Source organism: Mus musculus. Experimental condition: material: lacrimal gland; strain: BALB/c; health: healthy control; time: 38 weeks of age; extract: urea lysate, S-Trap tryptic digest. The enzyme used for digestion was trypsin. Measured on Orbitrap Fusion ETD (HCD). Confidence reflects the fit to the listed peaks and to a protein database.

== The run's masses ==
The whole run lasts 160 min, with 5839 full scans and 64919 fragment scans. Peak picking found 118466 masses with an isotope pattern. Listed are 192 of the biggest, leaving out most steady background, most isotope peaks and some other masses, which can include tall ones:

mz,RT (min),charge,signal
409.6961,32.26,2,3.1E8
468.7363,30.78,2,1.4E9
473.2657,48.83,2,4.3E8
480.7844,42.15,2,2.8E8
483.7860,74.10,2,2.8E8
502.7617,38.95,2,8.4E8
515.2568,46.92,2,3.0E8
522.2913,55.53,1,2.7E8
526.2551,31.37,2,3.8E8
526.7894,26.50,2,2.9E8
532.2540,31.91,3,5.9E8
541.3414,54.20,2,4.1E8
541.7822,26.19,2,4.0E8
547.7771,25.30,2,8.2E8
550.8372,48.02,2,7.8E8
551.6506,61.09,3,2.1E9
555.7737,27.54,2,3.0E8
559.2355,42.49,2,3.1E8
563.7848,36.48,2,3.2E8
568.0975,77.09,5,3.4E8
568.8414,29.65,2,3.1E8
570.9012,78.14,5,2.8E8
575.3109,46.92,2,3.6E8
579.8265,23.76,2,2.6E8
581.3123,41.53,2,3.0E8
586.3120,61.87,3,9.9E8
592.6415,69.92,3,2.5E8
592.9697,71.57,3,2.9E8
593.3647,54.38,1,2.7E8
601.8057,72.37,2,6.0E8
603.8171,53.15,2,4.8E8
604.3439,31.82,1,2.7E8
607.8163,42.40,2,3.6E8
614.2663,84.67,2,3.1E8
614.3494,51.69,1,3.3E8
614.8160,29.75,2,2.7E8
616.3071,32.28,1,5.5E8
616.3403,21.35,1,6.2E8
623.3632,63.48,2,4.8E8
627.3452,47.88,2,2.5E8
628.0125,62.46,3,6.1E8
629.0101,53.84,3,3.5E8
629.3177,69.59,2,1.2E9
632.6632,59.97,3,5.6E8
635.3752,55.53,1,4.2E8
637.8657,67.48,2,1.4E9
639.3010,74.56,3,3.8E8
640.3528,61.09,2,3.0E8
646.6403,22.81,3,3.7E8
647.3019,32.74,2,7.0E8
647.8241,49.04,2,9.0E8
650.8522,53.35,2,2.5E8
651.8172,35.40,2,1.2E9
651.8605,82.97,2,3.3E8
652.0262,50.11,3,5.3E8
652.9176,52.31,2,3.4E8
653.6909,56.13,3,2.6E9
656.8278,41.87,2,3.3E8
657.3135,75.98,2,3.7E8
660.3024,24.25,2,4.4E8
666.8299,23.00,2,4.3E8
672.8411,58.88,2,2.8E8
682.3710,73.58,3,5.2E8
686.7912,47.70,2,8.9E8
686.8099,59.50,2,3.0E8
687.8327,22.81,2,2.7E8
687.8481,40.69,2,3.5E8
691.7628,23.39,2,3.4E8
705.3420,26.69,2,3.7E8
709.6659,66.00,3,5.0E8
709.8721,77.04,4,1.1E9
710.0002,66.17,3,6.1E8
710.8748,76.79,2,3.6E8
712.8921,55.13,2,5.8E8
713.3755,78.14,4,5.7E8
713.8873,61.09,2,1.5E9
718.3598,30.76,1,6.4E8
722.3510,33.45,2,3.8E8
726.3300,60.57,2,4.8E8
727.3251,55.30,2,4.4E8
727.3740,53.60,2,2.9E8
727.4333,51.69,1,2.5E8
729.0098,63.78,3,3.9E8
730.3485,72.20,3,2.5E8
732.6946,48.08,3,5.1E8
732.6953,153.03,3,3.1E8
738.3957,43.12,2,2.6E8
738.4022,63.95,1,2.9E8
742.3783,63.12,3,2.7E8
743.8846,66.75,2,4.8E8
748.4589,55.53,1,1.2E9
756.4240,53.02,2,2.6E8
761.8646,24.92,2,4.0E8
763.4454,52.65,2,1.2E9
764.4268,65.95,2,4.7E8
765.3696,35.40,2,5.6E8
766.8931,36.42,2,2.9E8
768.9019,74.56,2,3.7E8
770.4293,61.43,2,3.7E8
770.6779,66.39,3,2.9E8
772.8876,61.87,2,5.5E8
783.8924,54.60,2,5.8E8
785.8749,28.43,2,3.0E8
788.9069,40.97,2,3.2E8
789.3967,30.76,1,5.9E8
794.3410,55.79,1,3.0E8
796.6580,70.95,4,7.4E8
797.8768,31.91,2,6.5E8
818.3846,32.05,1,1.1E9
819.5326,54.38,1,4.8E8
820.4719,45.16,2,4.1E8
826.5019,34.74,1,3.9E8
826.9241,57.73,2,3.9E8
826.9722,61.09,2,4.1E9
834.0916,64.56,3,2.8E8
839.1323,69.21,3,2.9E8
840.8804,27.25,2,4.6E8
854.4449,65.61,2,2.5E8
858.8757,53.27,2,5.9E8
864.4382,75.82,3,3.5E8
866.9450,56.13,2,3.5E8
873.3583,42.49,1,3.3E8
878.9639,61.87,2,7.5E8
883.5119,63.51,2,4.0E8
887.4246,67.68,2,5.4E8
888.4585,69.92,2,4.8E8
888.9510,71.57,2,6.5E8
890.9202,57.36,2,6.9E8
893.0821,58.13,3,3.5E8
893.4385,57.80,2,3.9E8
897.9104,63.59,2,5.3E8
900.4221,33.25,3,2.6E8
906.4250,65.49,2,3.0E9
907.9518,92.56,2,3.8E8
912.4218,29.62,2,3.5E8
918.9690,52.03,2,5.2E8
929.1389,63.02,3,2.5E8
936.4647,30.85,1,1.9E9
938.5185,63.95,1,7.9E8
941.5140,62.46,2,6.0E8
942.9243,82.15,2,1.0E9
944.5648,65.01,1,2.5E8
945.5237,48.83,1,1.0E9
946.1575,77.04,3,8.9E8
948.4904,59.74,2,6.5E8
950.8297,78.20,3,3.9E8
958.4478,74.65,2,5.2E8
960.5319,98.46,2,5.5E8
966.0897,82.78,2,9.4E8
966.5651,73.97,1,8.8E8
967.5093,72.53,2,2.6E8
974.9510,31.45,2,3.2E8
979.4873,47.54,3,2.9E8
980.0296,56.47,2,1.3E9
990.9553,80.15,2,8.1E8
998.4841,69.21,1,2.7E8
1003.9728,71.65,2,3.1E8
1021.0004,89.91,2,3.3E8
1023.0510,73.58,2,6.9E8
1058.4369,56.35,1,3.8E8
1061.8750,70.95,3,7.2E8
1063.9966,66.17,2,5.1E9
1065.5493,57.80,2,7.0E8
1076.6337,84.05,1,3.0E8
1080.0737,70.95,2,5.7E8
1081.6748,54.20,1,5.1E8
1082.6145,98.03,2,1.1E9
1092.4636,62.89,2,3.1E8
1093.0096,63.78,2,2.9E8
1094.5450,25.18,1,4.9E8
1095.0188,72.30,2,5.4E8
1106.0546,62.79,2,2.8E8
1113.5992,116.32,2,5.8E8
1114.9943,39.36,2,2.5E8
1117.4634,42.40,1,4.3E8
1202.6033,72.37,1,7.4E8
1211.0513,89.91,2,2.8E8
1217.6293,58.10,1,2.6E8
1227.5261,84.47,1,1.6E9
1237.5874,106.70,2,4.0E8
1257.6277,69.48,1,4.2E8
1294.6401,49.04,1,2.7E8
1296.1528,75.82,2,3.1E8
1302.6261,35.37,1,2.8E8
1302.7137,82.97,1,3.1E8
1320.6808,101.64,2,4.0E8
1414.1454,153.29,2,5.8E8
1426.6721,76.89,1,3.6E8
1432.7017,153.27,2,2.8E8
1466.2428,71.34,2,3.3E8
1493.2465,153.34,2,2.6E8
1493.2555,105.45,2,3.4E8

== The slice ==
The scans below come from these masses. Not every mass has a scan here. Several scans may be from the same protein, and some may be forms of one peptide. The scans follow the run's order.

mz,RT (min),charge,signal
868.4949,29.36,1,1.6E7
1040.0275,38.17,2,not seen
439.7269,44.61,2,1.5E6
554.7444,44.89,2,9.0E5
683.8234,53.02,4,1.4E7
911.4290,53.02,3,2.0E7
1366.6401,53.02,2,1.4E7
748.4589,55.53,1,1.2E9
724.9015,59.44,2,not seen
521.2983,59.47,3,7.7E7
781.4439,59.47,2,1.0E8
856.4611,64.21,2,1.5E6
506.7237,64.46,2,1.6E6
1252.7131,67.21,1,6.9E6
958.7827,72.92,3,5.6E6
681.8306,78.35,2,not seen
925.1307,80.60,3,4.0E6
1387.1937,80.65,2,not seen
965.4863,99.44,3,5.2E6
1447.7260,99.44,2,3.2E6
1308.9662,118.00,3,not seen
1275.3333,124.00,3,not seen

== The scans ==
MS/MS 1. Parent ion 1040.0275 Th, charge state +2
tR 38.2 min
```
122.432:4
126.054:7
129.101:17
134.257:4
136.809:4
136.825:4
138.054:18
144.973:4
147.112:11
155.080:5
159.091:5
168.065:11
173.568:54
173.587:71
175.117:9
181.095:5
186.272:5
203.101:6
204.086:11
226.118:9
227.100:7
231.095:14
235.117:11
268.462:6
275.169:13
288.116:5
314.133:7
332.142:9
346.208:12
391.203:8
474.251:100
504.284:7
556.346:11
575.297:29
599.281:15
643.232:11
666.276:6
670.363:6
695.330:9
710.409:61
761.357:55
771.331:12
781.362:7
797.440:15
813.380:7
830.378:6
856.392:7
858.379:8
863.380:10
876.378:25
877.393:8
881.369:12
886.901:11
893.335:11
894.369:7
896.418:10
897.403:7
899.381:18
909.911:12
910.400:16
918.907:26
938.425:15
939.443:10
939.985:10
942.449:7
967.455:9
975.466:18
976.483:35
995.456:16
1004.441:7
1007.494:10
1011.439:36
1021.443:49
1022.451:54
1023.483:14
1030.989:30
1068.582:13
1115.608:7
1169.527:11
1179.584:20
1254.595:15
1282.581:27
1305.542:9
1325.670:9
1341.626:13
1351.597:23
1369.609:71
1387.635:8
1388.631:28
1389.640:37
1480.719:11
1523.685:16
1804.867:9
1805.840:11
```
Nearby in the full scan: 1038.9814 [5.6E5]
Peptide: AENQRPAEDSALSPGPLAGAK, probability 99%
Marked peaks: y1-H2O (129.101); y1 (147.112); y3 (275.169); y4 (346.208); y6 (556.346); b5 (599.281); y8 (710.409); y9 (797.440); b8 (896.418); y19++ (939.985); b9 (1011.439); y12 (1068.582); b11 (1169.527); a12 (1254.595); b12 (1282.581); a13 (1341.626); b13-H2O (1351.597); b13 (1369.609); b15 (1523.685); b18 (1804.867)

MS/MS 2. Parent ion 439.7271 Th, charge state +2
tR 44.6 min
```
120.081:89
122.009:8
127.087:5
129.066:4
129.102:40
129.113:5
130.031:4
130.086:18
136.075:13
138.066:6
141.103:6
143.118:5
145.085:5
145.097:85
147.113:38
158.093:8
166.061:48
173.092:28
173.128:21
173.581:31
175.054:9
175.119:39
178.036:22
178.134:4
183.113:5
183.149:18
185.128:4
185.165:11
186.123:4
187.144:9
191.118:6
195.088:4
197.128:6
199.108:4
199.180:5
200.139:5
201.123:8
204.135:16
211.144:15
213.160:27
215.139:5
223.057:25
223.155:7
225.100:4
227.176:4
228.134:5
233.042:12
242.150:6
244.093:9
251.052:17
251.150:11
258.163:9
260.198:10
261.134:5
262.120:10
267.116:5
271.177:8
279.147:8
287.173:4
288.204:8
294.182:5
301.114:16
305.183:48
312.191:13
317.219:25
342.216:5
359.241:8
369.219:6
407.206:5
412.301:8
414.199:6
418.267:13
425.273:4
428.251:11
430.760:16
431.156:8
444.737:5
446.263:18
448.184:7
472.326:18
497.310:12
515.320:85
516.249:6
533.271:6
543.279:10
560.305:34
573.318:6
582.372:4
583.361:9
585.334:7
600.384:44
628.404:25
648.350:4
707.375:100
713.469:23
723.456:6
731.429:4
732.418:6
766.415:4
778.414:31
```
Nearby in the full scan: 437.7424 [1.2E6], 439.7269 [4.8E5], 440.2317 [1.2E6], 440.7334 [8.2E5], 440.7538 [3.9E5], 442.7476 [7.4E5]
Peptide: C(+45.99)TLPLTGK, probability 99%
Marked peaks: a1 (122.009); y1-H2O (129.102); y1-NH3 (130.086); y1 (147.113); y2-H2O (186.123); y4-NH3++ (201.123); y2 (204.135); a2 (223.057); b2-H2O (233.042); b2 (251.052); y5++ (258.163); y3-H2O (287.173); int(TLP-H2O) (294.182); y3 (305.183); int(TLP) (312.191); y4 (418.267); y5-H2O (497.310); y5 (515.320); y6 (628.404)

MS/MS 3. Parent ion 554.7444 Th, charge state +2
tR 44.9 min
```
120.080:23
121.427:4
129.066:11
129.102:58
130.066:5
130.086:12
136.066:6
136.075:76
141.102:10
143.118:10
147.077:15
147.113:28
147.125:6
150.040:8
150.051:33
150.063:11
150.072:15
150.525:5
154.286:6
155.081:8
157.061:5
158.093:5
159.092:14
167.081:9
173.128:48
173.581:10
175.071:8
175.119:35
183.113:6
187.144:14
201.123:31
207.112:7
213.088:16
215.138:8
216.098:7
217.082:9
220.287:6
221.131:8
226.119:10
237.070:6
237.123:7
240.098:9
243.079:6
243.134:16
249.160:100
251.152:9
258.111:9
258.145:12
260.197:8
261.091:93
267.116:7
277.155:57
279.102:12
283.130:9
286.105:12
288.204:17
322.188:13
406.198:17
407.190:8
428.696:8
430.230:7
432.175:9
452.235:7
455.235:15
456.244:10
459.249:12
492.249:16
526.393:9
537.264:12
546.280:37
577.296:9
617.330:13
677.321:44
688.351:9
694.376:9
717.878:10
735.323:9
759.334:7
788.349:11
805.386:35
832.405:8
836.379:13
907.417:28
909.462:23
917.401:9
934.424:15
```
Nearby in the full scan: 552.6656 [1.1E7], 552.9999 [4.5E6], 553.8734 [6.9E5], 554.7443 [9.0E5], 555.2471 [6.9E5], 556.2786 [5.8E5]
Peptide: SSEQMSHFR, probability 99%
Marked peaks: immonium F (120.080); a2 (147.077); b2-H2O (157.061); y1-NH3 (158.093); b2 (175.071); y1 (175.119); b3-H2O (286.105); y2 (322.188); b4 (432.175); y3 (459.249); y4 (546.280); y5 (677.321); y6-NH3 (788.349); y6 (805.386); y7-NH3 (917.401); y7 (934.424)

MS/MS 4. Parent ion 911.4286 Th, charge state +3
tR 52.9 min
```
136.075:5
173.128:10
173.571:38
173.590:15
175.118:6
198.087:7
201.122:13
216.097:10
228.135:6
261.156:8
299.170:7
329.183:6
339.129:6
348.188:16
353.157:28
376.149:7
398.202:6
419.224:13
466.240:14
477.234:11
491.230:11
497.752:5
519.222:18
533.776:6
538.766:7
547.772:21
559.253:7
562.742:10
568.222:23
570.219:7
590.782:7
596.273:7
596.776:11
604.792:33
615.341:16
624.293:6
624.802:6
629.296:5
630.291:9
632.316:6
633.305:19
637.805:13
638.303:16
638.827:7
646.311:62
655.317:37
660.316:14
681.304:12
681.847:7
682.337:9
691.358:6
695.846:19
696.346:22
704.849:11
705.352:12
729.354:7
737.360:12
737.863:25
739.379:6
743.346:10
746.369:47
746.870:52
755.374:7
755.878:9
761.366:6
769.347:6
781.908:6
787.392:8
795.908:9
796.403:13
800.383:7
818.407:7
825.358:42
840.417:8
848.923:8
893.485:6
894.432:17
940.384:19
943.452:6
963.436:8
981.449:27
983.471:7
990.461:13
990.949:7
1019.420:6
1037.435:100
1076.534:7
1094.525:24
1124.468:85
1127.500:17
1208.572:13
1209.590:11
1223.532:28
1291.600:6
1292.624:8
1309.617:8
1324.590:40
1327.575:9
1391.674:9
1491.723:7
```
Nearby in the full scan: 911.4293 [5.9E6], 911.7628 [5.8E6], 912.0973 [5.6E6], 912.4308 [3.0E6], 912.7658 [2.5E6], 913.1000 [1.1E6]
Peptide: TNHIGHTGYLNTVTVSPDGSLC(+45.99)ASGGK, probability 99%
Marked peaks: immonium Y (136.075); int(TV-CO) (173.128); b2-H2O (198.087); int(TV) (201.122); b2 (216.097); int(LN) (228.135); y3 (261.156); int(LNT) (329.183); y4 (348.188); b3 (353.157); y5 (419.224); b4 (466.240); b9++ (491.230); y11++ (519.222); b10-H2O++ (538.766); b10++ (547.772); y12++ (562.742); y6 (568.222); b11-NH3++ (596.273); b11++ (604.792); b12-H2O++ (646.311); b12++ (655.317); b6 (660.316); y7 (681.304); b13-H2O++ (695.846); b13-NH3++ (696.346); b13++ (704.849); b13++ iso1 (705.352); b14-H2O++ (746.369); b14-NH3++ (746.870); b14++ (755.374); b14++ iso1 (755.878); b7 (761.366); b15-H2O++ (795.908); b15-NH3++ (796.403); b8-H2O (800.383); y9 (825.358); y10 (940.384); b9-H2O (963.436); b9 (981.449); y11-H2O (1019.420); y11 (1037.435); b10-H2O (1076.534); b10 (1094.525); y12 (1124.468); b11 (1208.572); y13 (1223.532); b12-H2O (1291.600); b12 (1309.617); y14 (1324.590); b13-NH3 (1391.674); b14-H2O (1491.723)

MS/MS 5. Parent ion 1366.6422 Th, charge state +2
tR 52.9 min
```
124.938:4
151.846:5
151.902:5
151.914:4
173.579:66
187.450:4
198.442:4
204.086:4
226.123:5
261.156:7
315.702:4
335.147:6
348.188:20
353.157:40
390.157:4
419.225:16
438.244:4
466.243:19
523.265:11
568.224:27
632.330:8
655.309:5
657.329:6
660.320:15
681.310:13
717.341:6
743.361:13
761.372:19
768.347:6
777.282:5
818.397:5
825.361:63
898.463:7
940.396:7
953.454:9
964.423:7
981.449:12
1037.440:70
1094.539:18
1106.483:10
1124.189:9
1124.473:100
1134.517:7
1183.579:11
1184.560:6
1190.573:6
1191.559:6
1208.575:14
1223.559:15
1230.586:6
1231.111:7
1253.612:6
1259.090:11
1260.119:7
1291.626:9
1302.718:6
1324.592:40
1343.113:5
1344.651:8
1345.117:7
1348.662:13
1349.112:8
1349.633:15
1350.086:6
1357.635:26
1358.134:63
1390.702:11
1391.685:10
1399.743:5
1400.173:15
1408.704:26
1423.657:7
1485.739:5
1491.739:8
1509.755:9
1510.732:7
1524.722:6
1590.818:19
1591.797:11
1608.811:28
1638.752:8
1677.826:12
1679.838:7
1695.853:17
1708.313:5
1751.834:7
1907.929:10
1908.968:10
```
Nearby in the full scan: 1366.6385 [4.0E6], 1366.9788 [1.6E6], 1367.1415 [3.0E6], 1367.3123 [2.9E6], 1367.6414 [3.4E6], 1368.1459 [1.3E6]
Same neutral mass as scan 4, at another charge and at about the same time. The peaks in common include scan 4's y6, y7, y9, y10, y11, y12, y13 and y14.
Peptide: TNHIGHTGYLNTVTVSPDGSLC(+45.99)ASGGK, probability 99%
Marked peaks: y3 (261.156); b3-H2O (335.147); y4 (348.188); b3 (353.157); y5 (419.225); a4 (438.244); b4 (466.243); b5 (523.265); y6 (568.224); a6 (632.330); b6 (660.320); y7 (681.310); b7-H2O (743.361); b7 (761.372); y8 (768.347); b8 (818.397); y9 (825.361); y10 (940.396); b9-NH3 (964.423); b9 (981.449); y11 (1037.440); b10 (1094.539); y12 (1124.473); y24++ (1190.573); b11-NH3 (1191.559); b11 (1208.575); y13 (1223.559); y25++ (1259.090); b12-H2O (1291.626); y14 (1324.592); p-H2O++ (1357.635); p-NH3++ (1358.134); b13-H2O (1390.702); b13-NH3 (1391.685); b13 (1408.704); y15 (1423.657); b14-H2O (1491.739); b14 (1509.755); y16 (1524.722); b15-H2O (1590.818); b15-NH3 (1591.797); b15 (1608.811); y17 (1638.752); b16-H2O (1677.826); b16 (1695.853); y18 (1751.834); b18 (1907.929)

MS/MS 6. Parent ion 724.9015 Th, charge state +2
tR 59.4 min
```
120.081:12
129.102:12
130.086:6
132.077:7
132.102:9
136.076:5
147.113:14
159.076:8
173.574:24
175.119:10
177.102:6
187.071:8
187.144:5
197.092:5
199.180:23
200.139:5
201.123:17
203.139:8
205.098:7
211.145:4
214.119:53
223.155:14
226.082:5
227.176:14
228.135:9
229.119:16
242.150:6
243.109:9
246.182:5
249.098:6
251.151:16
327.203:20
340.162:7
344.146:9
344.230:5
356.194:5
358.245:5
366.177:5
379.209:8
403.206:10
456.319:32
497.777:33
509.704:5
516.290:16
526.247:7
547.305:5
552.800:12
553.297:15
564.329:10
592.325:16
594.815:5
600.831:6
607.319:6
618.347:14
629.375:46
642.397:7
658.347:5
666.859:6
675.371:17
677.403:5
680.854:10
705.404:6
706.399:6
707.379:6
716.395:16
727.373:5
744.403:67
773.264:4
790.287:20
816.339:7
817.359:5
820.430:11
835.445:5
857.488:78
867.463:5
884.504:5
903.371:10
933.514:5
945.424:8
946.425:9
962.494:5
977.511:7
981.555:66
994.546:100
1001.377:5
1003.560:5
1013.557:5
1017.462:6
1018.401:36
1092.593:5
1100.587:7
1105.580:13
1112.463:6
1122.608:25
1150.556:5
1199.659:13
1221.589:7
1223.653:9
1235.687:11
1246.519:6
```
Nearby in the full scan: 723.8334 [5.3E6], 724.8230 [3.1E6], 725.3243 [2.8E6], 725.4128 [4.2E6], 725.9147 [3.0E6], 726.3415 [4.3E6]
Peptide: VNLQHLDLLNNR, probability 99%
Marked peaks: y1 (175.119); b2-NH3 (197.092); int(LL-CO) (199.180); int(NL-CO) (200.139); int(LD-CO) (201.123); b2 (214.119); int(HL-CO) (223.155); int(LL) (227.176); int(NL) (228.135); int(LD) (229.119); int(LQ) (242.150); int(HL) (251.151); b3 (327.203); int(NLQ) (356.194); int(HLD) (366.177); int(LQH) (379.209); y3 (403.206); y8++ (497.777); y4 (516.290); y9-H2O++ (552.800); y9-NH3++ (553.297); a5 (564.329); b5 (592.325); y10++ (618.347); y5 (629.375); y11-NH3++ (666.859); y11++ (675.371); b6 (705.404); p-NH3++ (716.395); y6-NH3 (727.373); y6 (744.403); b7 (820.430); y7 (857.488); b8 (933.514); y8-NH3 (977.511); y8 (994.546); y9-NH3 (1105.580); y9 (1122.608); y10 (1235.687)

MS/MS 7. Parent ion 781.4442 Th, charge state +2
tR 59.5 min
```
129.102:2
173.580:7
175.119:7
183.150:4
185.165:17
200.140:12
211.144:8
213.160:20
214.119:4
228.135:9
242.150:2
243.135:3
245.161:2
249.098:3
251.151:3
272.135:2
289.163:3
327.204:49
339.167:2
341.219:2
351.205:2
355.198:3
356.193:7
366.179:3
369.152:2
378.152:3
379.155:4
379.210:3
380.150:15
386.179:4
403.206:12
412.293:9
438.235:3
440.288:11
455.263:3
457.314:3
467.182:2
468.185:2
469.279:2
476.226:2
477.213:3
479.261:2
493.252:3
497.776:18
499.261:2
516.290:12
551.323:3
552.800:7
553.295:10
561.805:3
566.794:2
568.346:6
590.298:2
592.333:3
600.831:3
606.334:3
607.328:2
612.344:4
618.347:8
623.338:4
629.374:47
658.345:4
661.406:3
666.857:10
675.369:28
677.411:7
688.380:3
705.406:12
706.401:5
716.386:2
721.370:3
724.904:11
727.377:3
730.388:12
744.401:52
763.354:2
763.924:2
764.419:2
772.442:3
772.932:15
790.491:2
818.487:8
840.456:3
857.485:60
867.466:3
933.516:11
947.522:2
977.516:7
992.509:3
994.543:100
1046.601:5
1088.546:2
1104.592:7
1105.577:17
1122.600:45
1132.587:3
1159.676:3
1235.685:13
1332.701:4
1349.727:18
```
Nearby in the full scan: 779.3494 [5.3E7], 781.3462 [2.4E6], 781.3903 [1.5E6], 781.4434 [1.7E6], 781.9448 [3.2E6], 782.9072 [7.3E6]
Compared with scan 6, this peptide measures about 113.09 Da heavier. Recurring here: scan 6's y6, y7, y8, y8++, y9, y10, y10++ and y11++. Moved by the same mass: scan 6's b2 to 327.204 (b3 here), b3 to 440.288 (b4 here), b5 to 705.406 (b6 here), b6 to 818.487 (b7 here), b7 to 933.516 (b8 here).
Peptide: LVNLQHLDLLNNR, probability 99%
Marked peaks: y1 (175.119); a2 (185.165); int(NL-CO) (200.140); b2 (213.160); int(VN) (214.119); int(NL) (228.135); int(LQ) (242.150); int(HL) (251.151); y2-NH3 (272.135); y2 (289.163); b3 (327.204); int(LLN) (341.219); int(NLQ) (356.193); int(HLD) (366.179); int(LQH) (379.210); y3-NH3 (386.179); y3 (403.206); a4 (412.293); b4 (440.288); int(VNLQ) (455.263); int(HLDL) (479.261); int(NLQH) (493.252); y8++ (497.776); y4-NH3 (499.261); y4 (516.290); b5-NH3 (551.323); y9-H2O++ (552.800); y9-NH3++ (553.295); y9++ (561.805); b5 (568.346); y5-NH3 (612.344); y10++ (618.347); y5 (629.374); y11-NH3++ (666.857); y11++ (675.369); a6 (677.411); b6-NH3 (688.380); b6 (705.406); y12-NH3++ (716.386); y12++ (724.904); y6-NH3 (727.377); y6 (744.401); p-H2O++ (772.442); p-NH3++ (772.932); a7 (790.491); b7 (818.487); y7-NH3 (840.456); y7 (857.485); b8 (933.516); y8-NH3 (977.516); y8 (994.543); b9 (1046.601); y9-H2O (1104.592); y9-NH3 (1105.577); y9 (1122.600); b10 (1159.676); y10 (1235.685); y11-NH3 (1332.701); y11 (1349.727)

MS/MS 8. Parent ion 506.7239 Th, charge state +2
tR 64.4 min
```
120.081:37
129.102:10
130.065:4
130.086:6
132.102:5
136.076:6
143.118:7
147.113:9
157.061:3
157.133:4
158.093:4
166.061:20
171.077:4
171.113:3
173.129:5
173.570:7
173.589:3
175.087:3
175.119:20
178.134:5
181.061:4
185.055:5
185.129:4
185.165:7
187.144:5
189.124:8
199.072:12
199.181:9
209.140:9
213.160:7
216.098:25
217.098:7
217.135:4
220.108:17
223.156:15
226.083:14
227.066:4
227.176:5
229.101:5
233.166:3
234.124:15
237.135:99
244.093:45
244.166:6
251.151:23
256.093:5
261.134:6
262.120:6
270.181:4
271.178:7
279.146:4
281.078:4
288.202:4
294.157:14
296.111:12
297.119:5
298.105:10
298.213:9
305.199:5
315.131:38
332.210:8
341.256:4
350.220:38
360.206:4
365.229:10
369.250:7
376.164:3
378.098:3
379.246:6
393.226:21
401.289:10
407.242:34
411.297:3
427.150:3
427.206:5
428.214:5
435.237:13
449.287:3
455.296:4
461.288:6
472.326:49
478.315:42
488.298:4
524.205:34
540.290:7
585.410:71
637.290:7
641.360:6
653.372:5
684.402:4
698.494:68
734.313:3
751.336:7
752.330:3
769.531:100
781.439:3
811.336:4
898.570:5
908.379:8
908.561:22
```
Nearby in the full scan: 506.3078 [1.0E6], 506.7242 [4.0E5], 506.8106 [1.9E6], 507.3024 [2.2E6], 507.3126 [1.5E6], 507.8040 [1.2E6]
Peptide: NFNLPMC(+45.99)K, probability 90%
Marked peaks: immonium F (120.081); y1-H2O (129.102); y1-NH3 (130.086); y1 (147.113); a2 (234.124); b2 (262.120); y2 (296.111); b3 (376.164); y3 (427.150); y4 (524.205); y5 (637.290); y6-NH3 (734.313); y6 (751.336)

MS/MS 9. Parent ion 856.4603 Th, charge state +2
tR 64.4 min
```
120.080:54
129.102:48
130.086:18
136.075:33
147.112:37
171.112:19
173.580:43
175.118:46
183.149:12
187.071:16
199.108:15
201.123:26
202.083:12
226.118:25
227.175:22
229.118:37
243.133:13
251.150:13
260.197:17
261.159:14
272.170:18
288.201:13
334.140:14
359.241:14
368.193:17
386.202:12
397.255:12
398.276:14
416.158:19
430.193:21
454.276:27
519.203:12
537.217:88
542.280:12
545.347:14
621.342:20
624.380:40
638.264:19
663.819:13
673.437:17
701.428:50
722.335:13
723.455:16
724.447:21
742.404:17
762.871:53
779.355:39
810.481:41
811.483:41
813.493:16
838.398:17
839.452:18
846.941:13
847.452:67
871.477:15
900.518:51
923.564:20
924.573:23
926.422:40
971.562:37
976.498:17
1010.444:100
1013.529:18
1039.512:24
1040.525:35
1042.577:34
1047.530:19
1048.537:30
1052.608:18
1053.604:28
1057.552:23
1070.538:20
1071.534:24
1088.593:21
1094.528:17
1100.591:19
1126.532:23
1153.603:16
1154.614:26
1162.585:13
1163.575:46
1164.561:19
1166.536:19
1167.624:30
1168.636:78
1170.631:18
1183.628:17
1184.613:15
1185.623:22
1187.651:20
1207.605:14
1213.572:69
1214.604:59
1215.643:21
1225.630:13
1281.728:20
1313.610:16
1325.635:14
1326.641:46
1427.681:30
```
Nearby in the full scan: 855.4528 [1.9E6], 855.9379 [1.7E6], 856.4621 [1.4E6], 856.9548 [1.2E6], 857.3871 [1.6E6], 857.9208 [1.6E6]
Peptide: EVLEALGEVMVNRPR, probability 90%
Marked peaks: y1 (175.118); a2 (201.123); b2 (229.118); y2 (272.170); b5 (542.280); y11++ (621.342); y13++ (742.404); p-H2O++ (847.452); y9-NH3 (1040.525); y9 (1057.552); b10 (1071.534); y10-NH3 (1153.603)
Probable co-eluting peptide: LGNTISSLFGGGTSSDAK, charge 2, m/z 856.43; its peaks: y1 (147.112); b2 (171.112); b4 (386.202); y9 (779.355); y10 (926.422); y12 (1126.532); y13 (1213.572); y14 (1326.641)

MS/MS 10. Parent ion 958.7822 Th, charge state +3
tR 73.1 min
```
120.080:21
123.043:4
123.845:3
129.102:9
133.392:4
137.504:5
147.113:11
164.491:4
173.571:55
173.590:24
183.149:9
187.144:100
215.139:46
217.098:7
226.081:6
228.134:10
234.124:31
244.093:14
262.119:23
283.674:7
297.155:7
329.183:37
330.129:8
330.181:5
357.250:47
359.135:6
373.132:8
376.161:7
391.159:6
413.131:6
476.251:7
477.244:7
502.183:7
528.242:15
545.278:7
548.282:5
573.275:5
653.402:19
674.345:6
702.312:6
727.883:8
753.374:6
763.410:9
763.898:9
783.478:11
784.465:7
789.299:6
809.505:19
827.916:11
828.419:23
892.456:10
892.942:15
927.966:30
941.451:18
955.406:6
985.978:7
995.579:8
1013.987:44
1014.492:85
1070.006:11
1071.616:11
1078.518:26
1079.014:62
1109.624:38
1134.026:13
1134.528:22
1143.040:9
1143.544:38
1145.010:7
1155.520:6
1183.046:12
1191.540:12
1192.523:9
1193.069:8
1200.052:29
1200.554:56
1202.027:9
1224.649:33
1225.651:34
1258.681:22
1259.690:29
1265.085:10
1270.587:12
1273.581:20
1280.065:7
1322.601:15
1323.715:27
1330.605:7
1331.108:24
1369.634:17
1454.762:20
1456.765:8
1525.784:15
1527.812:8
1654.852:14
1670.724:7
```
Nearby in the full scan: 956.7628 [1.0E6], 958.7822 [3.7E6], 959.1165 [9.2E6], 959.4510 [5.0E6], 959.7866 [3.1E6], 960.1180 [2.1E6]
Peptide: TLNFNEEGDAEEAMVDNWRPAQPLK, probability 99%
Marked peaks: immonium F (120.080); y1-H2O (129.102); y1 (147.113); a2 (187.144); b2 (215.139); int(NE-H2O) (226.081); int(LN) (228.134); int(NF-CO) (234.124); int(NE) (244.093); int(NF) (262.119); int(PAQ) (297.155); b3 (329.183); int(AEE) (330.129); y3 (357.250); int(NFN) (376.161); int(FNE) (391.159); b4 (476.251); b5-NH3 (573.275); y6 (653.402); b6-NH3 (702.312); y12++ (727.883); y13++ (763.410); y7 (809.505); y14++ (827.916); y15++ (892.456); y16++ (927.966); y8 (995.579); y18++ (1013.987); y18++ iso1 (1014.492); y19-NH3++ (1070.006); y19++ (1078.518); y19++ iso1 (1079.014); y9 (1109.624); y20-H2O++ (1134.026); y20-NH3++ (1134.528); y20++ (1143.040); y21-NH3++ (1191.540); y21++ (1200.052); y21++ iso1 (1200.554); y10 (1224.649); y10 iso1 (1225.651); y22-NH3++ (1265.085); y22++ (1273.581); y11 (1323.715); y23++ (1330.605); y12 (1454.762); y13 (1525.784); y14 (1654.852)

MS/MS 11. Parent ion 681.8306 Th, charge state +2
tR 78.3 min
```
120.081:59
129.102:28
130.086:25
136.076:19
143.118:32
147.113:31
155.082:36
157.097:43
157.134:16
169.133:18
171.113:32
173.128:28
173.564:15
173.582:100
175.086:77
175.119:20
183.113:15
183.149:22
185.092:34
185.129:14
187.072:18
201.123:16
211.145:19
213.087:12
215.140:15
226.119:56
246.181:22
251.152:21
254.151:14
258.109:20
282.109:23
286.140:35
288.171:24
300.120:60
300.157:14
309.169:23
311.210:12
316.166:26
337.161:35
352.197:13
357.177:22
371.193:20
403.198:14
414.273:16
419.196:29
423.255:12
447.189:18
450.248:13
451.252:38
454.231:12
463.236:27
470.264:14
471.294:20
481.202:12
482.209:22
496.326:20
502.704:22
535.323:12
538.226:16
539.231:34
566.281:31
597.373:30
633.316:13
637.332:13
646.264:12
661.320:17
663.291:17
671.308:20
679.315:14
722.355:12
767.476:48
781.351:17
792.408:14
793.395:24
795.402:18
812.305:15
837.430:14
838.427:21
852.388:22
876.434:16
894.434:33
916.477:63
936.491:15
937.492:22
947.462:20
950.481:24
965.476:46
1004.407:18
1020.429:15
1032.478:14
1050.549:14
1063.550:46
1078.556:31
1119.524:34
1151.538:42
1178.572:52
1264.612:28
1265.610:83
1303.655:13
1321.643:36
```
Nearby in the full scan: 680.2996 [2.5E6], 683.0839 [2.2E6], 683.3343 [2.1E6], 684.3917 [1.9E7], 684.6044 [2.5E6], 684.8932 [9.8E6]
Peptide: PSDFC(+45.99)GLTHLVK, probability 99%
Marked peaks: immonium F (120.081); y1-H2O (129.102); y1-NH3 (130.086); y1 (147.113); a2 (157.097); b2 (185.092); y2 (246.181); b3-H2O (282.109); b3 (300.120); int(LTH) (352.197); a4 (419.196); b4 (447.189); y4 (496.326); b9++ (502.704); y5 (597.373); y11++ (633.316); y7 (767.476); y8 (916.477); b9 (1004.407); y9 (1063.550); y10 (1178.572); y11 (1265.610)

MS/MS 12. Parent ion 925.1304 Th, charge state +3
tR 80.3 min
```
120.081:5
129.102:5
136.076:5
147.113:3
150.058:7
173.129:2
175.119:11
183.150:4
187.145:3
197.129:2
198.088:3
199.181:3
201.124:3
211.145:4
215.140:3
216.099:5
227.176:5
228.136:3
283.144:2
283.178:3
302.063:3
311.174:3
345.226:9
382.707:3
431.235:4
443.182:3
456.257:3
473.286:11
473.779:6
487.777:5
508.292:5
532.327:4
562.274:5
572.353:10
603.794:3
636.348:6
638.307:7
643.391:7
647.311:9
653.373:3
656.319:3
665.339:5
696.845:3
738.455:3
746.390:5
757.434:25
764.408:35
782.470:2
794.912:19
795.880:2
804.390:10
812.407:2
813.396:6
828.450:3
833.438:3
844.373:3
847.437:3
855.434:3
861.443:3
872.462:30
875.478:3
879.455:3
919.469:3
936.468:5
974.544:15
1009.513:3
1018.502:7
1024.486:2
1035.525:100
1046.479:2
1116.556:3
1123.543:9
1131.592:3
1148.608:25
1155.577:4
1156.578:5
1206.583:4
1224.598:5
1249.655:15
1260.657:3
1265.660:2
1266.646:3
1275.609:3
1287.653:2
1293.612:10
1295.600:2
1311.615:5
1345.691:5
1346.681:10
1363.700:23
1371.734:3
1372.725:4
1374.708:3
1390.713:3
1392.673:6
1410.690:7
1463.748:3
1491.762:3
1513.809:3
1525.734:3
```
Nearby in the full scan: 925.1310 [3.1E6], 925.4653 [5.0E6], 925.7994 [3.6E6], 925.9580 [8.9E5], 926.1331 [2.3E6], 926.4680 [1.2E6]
Peptide: VTGLHQQPLC(+45.99)TSVNTIYDNAVQGLR, probability 99%
Marked peaks: immonium Y (136.076); a2 (173.129); y1 (175.119); int(PL-CO) (183.150); int(TI-CO) (187.145); int(TI-H2O) (197.129); int(NT-H2O) (198.088); b2 (201.124); int(PL) (211.145); int(TI) (215.140); int(NT) (216.099); int(VQ) (228.136); y3 (345.226); b7++ (382.707); b8++ (431.235); y4-NH3 (456.257); y4 (473.286); b9++ (487.777); b5 (508.292); b10++ (562.274); y5 (572.353); b11-H2O++ (603.794); b6 (636.348); y6 (643.391); b12-H2O++ (647.311); b12++ (656.319); b13-H2O++ (696.845); b7-H2O (746.390); y7 (757.434); b7 (764.408); b15-H2O++ (804.390); b15++ (813.396); y8-NH3 (855.434); y8 (872.462); b9 (974.544); y9-NH3 (1018.502); y9 (1035.525); b10 (1123.543); y10-NH3 (1131.592); y10 (1148.608); b11-H2O (1206.583); b11 (1224.598); y11 (1249.655); b12-H2O (1293.612); b12 (1311.615); y12-H2O (1345.691); y12-NH3 (1346.681); y12 (1363.700); b13-H2O (1392.673); b13 (1410.690)

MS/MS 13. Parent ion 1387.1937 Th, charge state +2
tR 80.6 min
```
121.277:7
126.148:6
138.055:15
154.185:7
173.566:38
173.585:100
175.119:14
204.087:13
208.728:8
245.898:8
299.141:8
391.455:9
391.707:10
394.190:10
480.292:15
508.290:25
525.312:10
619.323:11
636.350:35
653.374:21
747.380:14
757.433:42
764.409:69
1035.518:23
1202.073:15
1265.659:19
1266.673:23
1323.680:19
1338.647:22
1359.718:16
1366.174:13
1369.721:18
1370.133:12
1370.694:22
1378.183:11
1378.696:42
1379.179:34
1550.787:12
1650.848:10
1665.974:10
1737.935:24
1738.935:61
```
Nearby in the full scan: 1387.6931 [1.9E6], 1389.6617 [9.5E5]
The same neutral mass as scan 12, at another charge and at about the same time. Recurring here: that scan's b5, b6, b7, y1, y7 and y9.
Peptide: VTGLHQQPLC(+45.99)TSVNTIYDNAVQGLR, probability 90%
Marked peaks: y1 (175.119); a5 (480.292); b5 (508.290); b6-NH3 (619.323); b6 (636.350); b7-NH3 (747.380); y7 (757.433); b7 (764.409); y9 (1035.518); y21++ (1202.073); p-H2O++ (1378.183); p-NH3++ (1378.696); y15 (1650.848)

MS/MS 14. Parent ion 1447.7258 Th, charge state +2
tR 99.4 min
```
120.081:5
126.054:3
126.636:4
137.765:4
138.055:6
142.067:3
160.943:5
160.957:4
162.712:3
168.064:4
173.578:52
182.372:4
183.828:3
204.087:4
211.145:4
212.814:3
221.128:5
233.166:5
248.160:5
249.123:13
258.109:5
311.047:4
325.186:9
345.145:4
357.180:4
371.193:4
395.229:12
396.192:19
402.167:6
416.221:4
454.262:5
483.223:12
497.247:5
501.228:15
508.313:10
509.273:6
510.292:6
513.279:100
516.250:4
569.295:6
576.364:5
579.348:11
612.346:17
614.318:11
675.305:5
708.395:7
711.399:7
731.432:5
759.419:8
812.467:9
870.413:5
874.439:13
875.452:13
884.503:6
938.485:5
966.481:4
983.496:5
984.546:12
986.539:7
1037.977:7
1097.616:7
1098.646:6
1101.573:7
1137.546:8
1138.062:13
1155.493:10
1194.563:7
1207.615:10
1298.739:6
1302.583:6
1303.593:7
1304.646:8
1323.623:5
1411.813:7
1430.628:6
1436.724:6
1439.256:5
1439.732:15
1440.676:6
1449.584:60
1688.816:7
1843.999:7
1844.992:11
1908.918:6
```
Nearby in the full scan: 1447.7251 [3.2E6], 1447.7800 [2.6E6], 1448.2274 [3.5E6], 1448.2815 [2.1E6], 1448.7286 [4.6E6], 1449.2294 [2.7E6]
Peptide: TFFILHDINSDGVLDEQELEALFTK, probability 99%
Marked peaks: immonium F (120.081); a2 (221.128); y2 (248.160); b2 (249.123); y3 (395.229); b3 (396.192); y4 (508.313); b4 (509.273); y5 (579.348); y6 (708.395); b6 (759.419); b7 (874.439); b9 (1101.573); y10 (1207.615); y11-H2O (1304.646)
Probable co-eluting peptide: VGSAADIPINISETDLSLLTATVVPPSGR, charge 2, m/z 1447.28; its peaks: b6 (501.228); y5 (513.279); y6 (612.346); b7 (614.318); y8 (812.467); y10 (984.546)

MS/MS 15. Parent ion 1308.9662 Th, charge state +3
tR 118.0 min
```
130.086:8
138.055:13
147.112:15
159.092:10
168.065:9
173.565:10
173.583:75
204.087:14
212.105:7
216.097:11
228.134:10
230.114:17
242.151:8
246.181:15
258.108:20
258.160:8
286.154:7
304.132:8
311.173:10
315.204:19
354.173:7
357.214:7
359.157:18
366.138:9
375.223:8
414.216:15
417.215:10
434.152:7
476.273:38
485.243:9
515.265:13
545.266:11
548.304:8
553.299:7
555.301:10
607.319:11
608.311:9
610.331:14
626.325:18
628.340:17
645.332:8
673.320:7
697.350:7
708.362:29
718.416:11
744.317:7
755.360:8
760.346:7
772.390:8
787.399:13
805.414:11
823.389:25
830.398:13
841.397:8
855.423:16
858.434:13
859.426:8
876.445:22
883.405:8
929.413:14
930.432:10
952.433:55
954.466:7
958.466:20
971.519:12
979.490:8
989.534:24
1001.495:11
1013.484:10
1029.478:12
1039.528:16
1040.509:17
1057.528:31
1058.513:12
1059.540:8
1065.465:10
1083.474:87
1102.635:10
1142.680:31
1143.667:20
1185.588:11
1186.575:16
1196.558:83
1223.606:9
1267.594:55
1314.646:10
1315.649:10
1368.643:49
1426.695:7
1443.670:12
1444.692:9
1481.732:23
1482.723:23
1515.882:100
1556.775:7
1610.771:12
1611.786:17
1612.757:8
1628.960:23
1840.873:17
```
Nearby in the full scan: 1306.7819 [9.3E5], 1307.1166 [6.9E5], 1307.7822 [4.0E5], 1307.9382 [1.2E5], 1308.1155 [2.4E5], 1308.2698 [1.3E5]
Peptide: WVQTLSDQVQEELQSSQVTQELTALMEDTMTEVK, probability 99%
Marked peaks: y1-NH3 (130.086); y1 (147.112); immonium W (159.092); int(QT-H2O) (212.105); int(QS) (216.097); int(VQ) (228.134); int(QT) (230.114); int(LQ) (242.151); y2 (246.181); int(QE) (258.108); a2 (258.160); b2 (286.154); y3-H2O (357.214); int(TQE) (359.157); y3 (375.223); b3 (414.216); int(TALM) (417.215); y4 (476.273); b4 (515.265); y5 (607.319); b5-H2O (610.331); b5 (628.340); y6 (708.362); y7 (823.389); b7 (830.398); y8 (952.433); b8 (958.466); b9-H2O (1039.528); b9-NH3 (1040.509); b9 (1057.528); y9-H2O (1065.465); y9 (1083.474); b10 (1185.588); y10 (1196.558); y11 (1267.594); b11 (1314.646); b11 iso1 (1315.649); y12 (1368.643); b12 (1443.670); y13 (1481.732); b13 (1556.775); y14 (1610.771); y14 iso1 (1611.786); b16-H2O (1840.873)

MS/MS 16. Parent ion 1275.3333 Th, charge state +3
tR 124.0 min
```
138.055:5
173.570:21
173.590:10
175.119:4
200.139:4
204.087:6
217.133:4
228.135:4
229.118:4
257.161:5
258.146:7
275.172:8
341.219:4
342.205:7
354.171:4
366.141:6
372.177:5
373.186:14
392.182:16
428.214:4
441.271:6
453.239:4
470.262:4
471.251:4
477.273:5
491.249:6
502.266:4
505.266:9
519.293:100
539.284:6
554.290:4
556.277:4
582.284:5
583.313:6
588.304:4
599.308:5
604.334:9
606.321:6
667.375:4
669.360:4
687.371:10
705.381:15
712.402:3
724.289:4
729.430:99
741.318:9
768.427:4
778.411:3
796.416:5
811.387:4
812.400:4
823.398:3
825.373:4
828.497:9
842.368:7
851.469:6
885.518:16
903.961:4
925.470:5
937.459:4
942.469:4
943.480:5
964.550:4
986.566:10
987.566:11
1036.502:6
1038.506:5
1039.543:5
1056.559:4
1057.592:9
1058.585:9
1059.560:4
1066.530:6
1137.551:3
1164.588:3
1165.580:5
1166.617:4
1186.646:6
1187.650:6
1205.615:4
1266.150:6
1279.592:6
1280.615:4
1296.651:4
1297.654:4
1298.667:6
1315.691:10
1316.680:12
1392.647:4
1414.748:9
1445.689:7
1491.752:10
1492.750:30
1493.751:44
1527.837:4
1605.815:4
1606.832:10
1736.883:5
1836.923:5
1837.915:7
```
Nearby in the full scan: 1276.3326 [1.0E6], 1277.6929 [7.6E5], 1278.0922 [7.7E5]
Peptide: YDLLVTPQQGNSEPVVQDLAQLVEEATGVPLPFQK as its M+1 isotope, probability 90%
Marked peaks: int(VQ-CO) (200.139); int(VQ) (228.135); int(DL) (229.118); y2-H2O (257.161); y2-NH3 (258.146); y2 (275.172); int(QLV) (341.219); int(PFQ) (373.186); b3 (392.182); int(QDLA) (428.214); int(DLLV) (441.271); int(QLVE) (470.262); a4 (477.273); y4-NH3 (502.266); b4 (505.266); y4 (519.293); int(PVVQD) (539.284); b5 (604.334); b6-H2O (687.371); b6 (705.381); y6-NH3 (712.402); y6 (729.430); y7 (828.497); y8 (885.518); y9 (986.566); y9 iso1 (987.566); y10 (1057.592); y11 (1186.646); y11 iso1 (1187.650); y12-NH3 (1298.667); y12 (1315.691); y13 (1414.748); b13 (1445.689); y14 (1527.837)

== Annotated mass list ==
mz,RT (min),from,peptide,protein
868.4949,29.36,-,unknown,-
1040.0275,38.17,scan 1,AENQRPAEDSALSPGPLAGAK,Lrrfip1
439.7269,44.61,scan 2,C(+45.99)TLPLTGK,Oxct1
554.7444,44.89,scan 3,SSEQMSHFR,Ca2
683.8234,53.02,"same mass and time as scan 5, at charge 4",TNHIGHTGYLNTVTVSPDGSLC(+45.99)ASGGK,Rack1
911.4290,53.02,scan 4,TNHIGHTGYLNTVTVSPDGSLC(+45.99)ASGGK,Rack1
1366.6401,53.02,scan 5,TNHIGHTGYLNTVTVSPDGSLC(+45.99)ASGGK,Rack1
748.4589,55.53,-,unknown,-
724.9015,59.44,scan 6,VNLQHLDLLNNR,Lrrc59
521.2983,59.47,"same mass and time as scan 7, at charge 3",LVNLQHLDLLNNR,Lrrc59
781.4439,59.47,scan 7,LVNLQHLDLLNNR,Lrrc59
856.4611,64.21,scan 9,EVLEALGEVMVNRPR,Abcf1
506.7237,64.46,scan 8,NFNLPMC(+45.99)K,Oxct1
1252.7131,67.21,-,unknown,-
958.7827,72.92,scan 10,TLNFNEEGDAEEAMVDNWRPAQPLK,Ca2
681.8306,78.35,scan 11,PSDFC(+45.99)GLTHLVK,Lrrc59
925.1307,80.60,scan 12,VTGLHQQPLC(+45.99)TSVNTIYDNAVQGLR,Lrrc59
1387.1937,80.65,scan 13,VTGLHQQPLC(+45.99)TSVNTIYDNAVQGLR,Lrrc59
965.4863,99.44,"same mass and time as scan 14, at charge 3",TFFILHDINSDGVLDEQELEALFTK,Nucb1
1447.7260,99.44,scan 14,TFFILHDINSDGVLDEQELEALFTK,Nucb1
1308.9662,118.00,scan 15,WVQTLSDQVQEELQSSQVTQELTALMEDTMTEVK,Apoe
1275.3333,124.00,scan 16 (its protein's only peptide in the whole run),YDLLVTPQQGNSEPVVQDLAQLVEEATGVPLPFQK as its M+1 isotope,Bag1 (rests on one peptide)

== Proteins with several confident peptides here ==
- Scans 2 and 8: 2 peptides of Succinyl-CoA:3-ketoacid coenzyme A transferase 1, mitochondrial (Oxct1, Q9D0K2). These scans cover residues 229-236 and 456-463 of its 520 residues.
- Scans 3 and 10: 2 peptides of Carbonic anhydrase 2 (Ca2, P00920). These scans cover residues 218-251 of its 260 residues.
- Scans 6, 7, 11, 12 and 13: 4 peptides of Leucine-rich repeat-containing protein 59 (Lrrc59, Q922Q8). These scans cover residues 55-66, 84-96 and 268-292 of its 307 residues.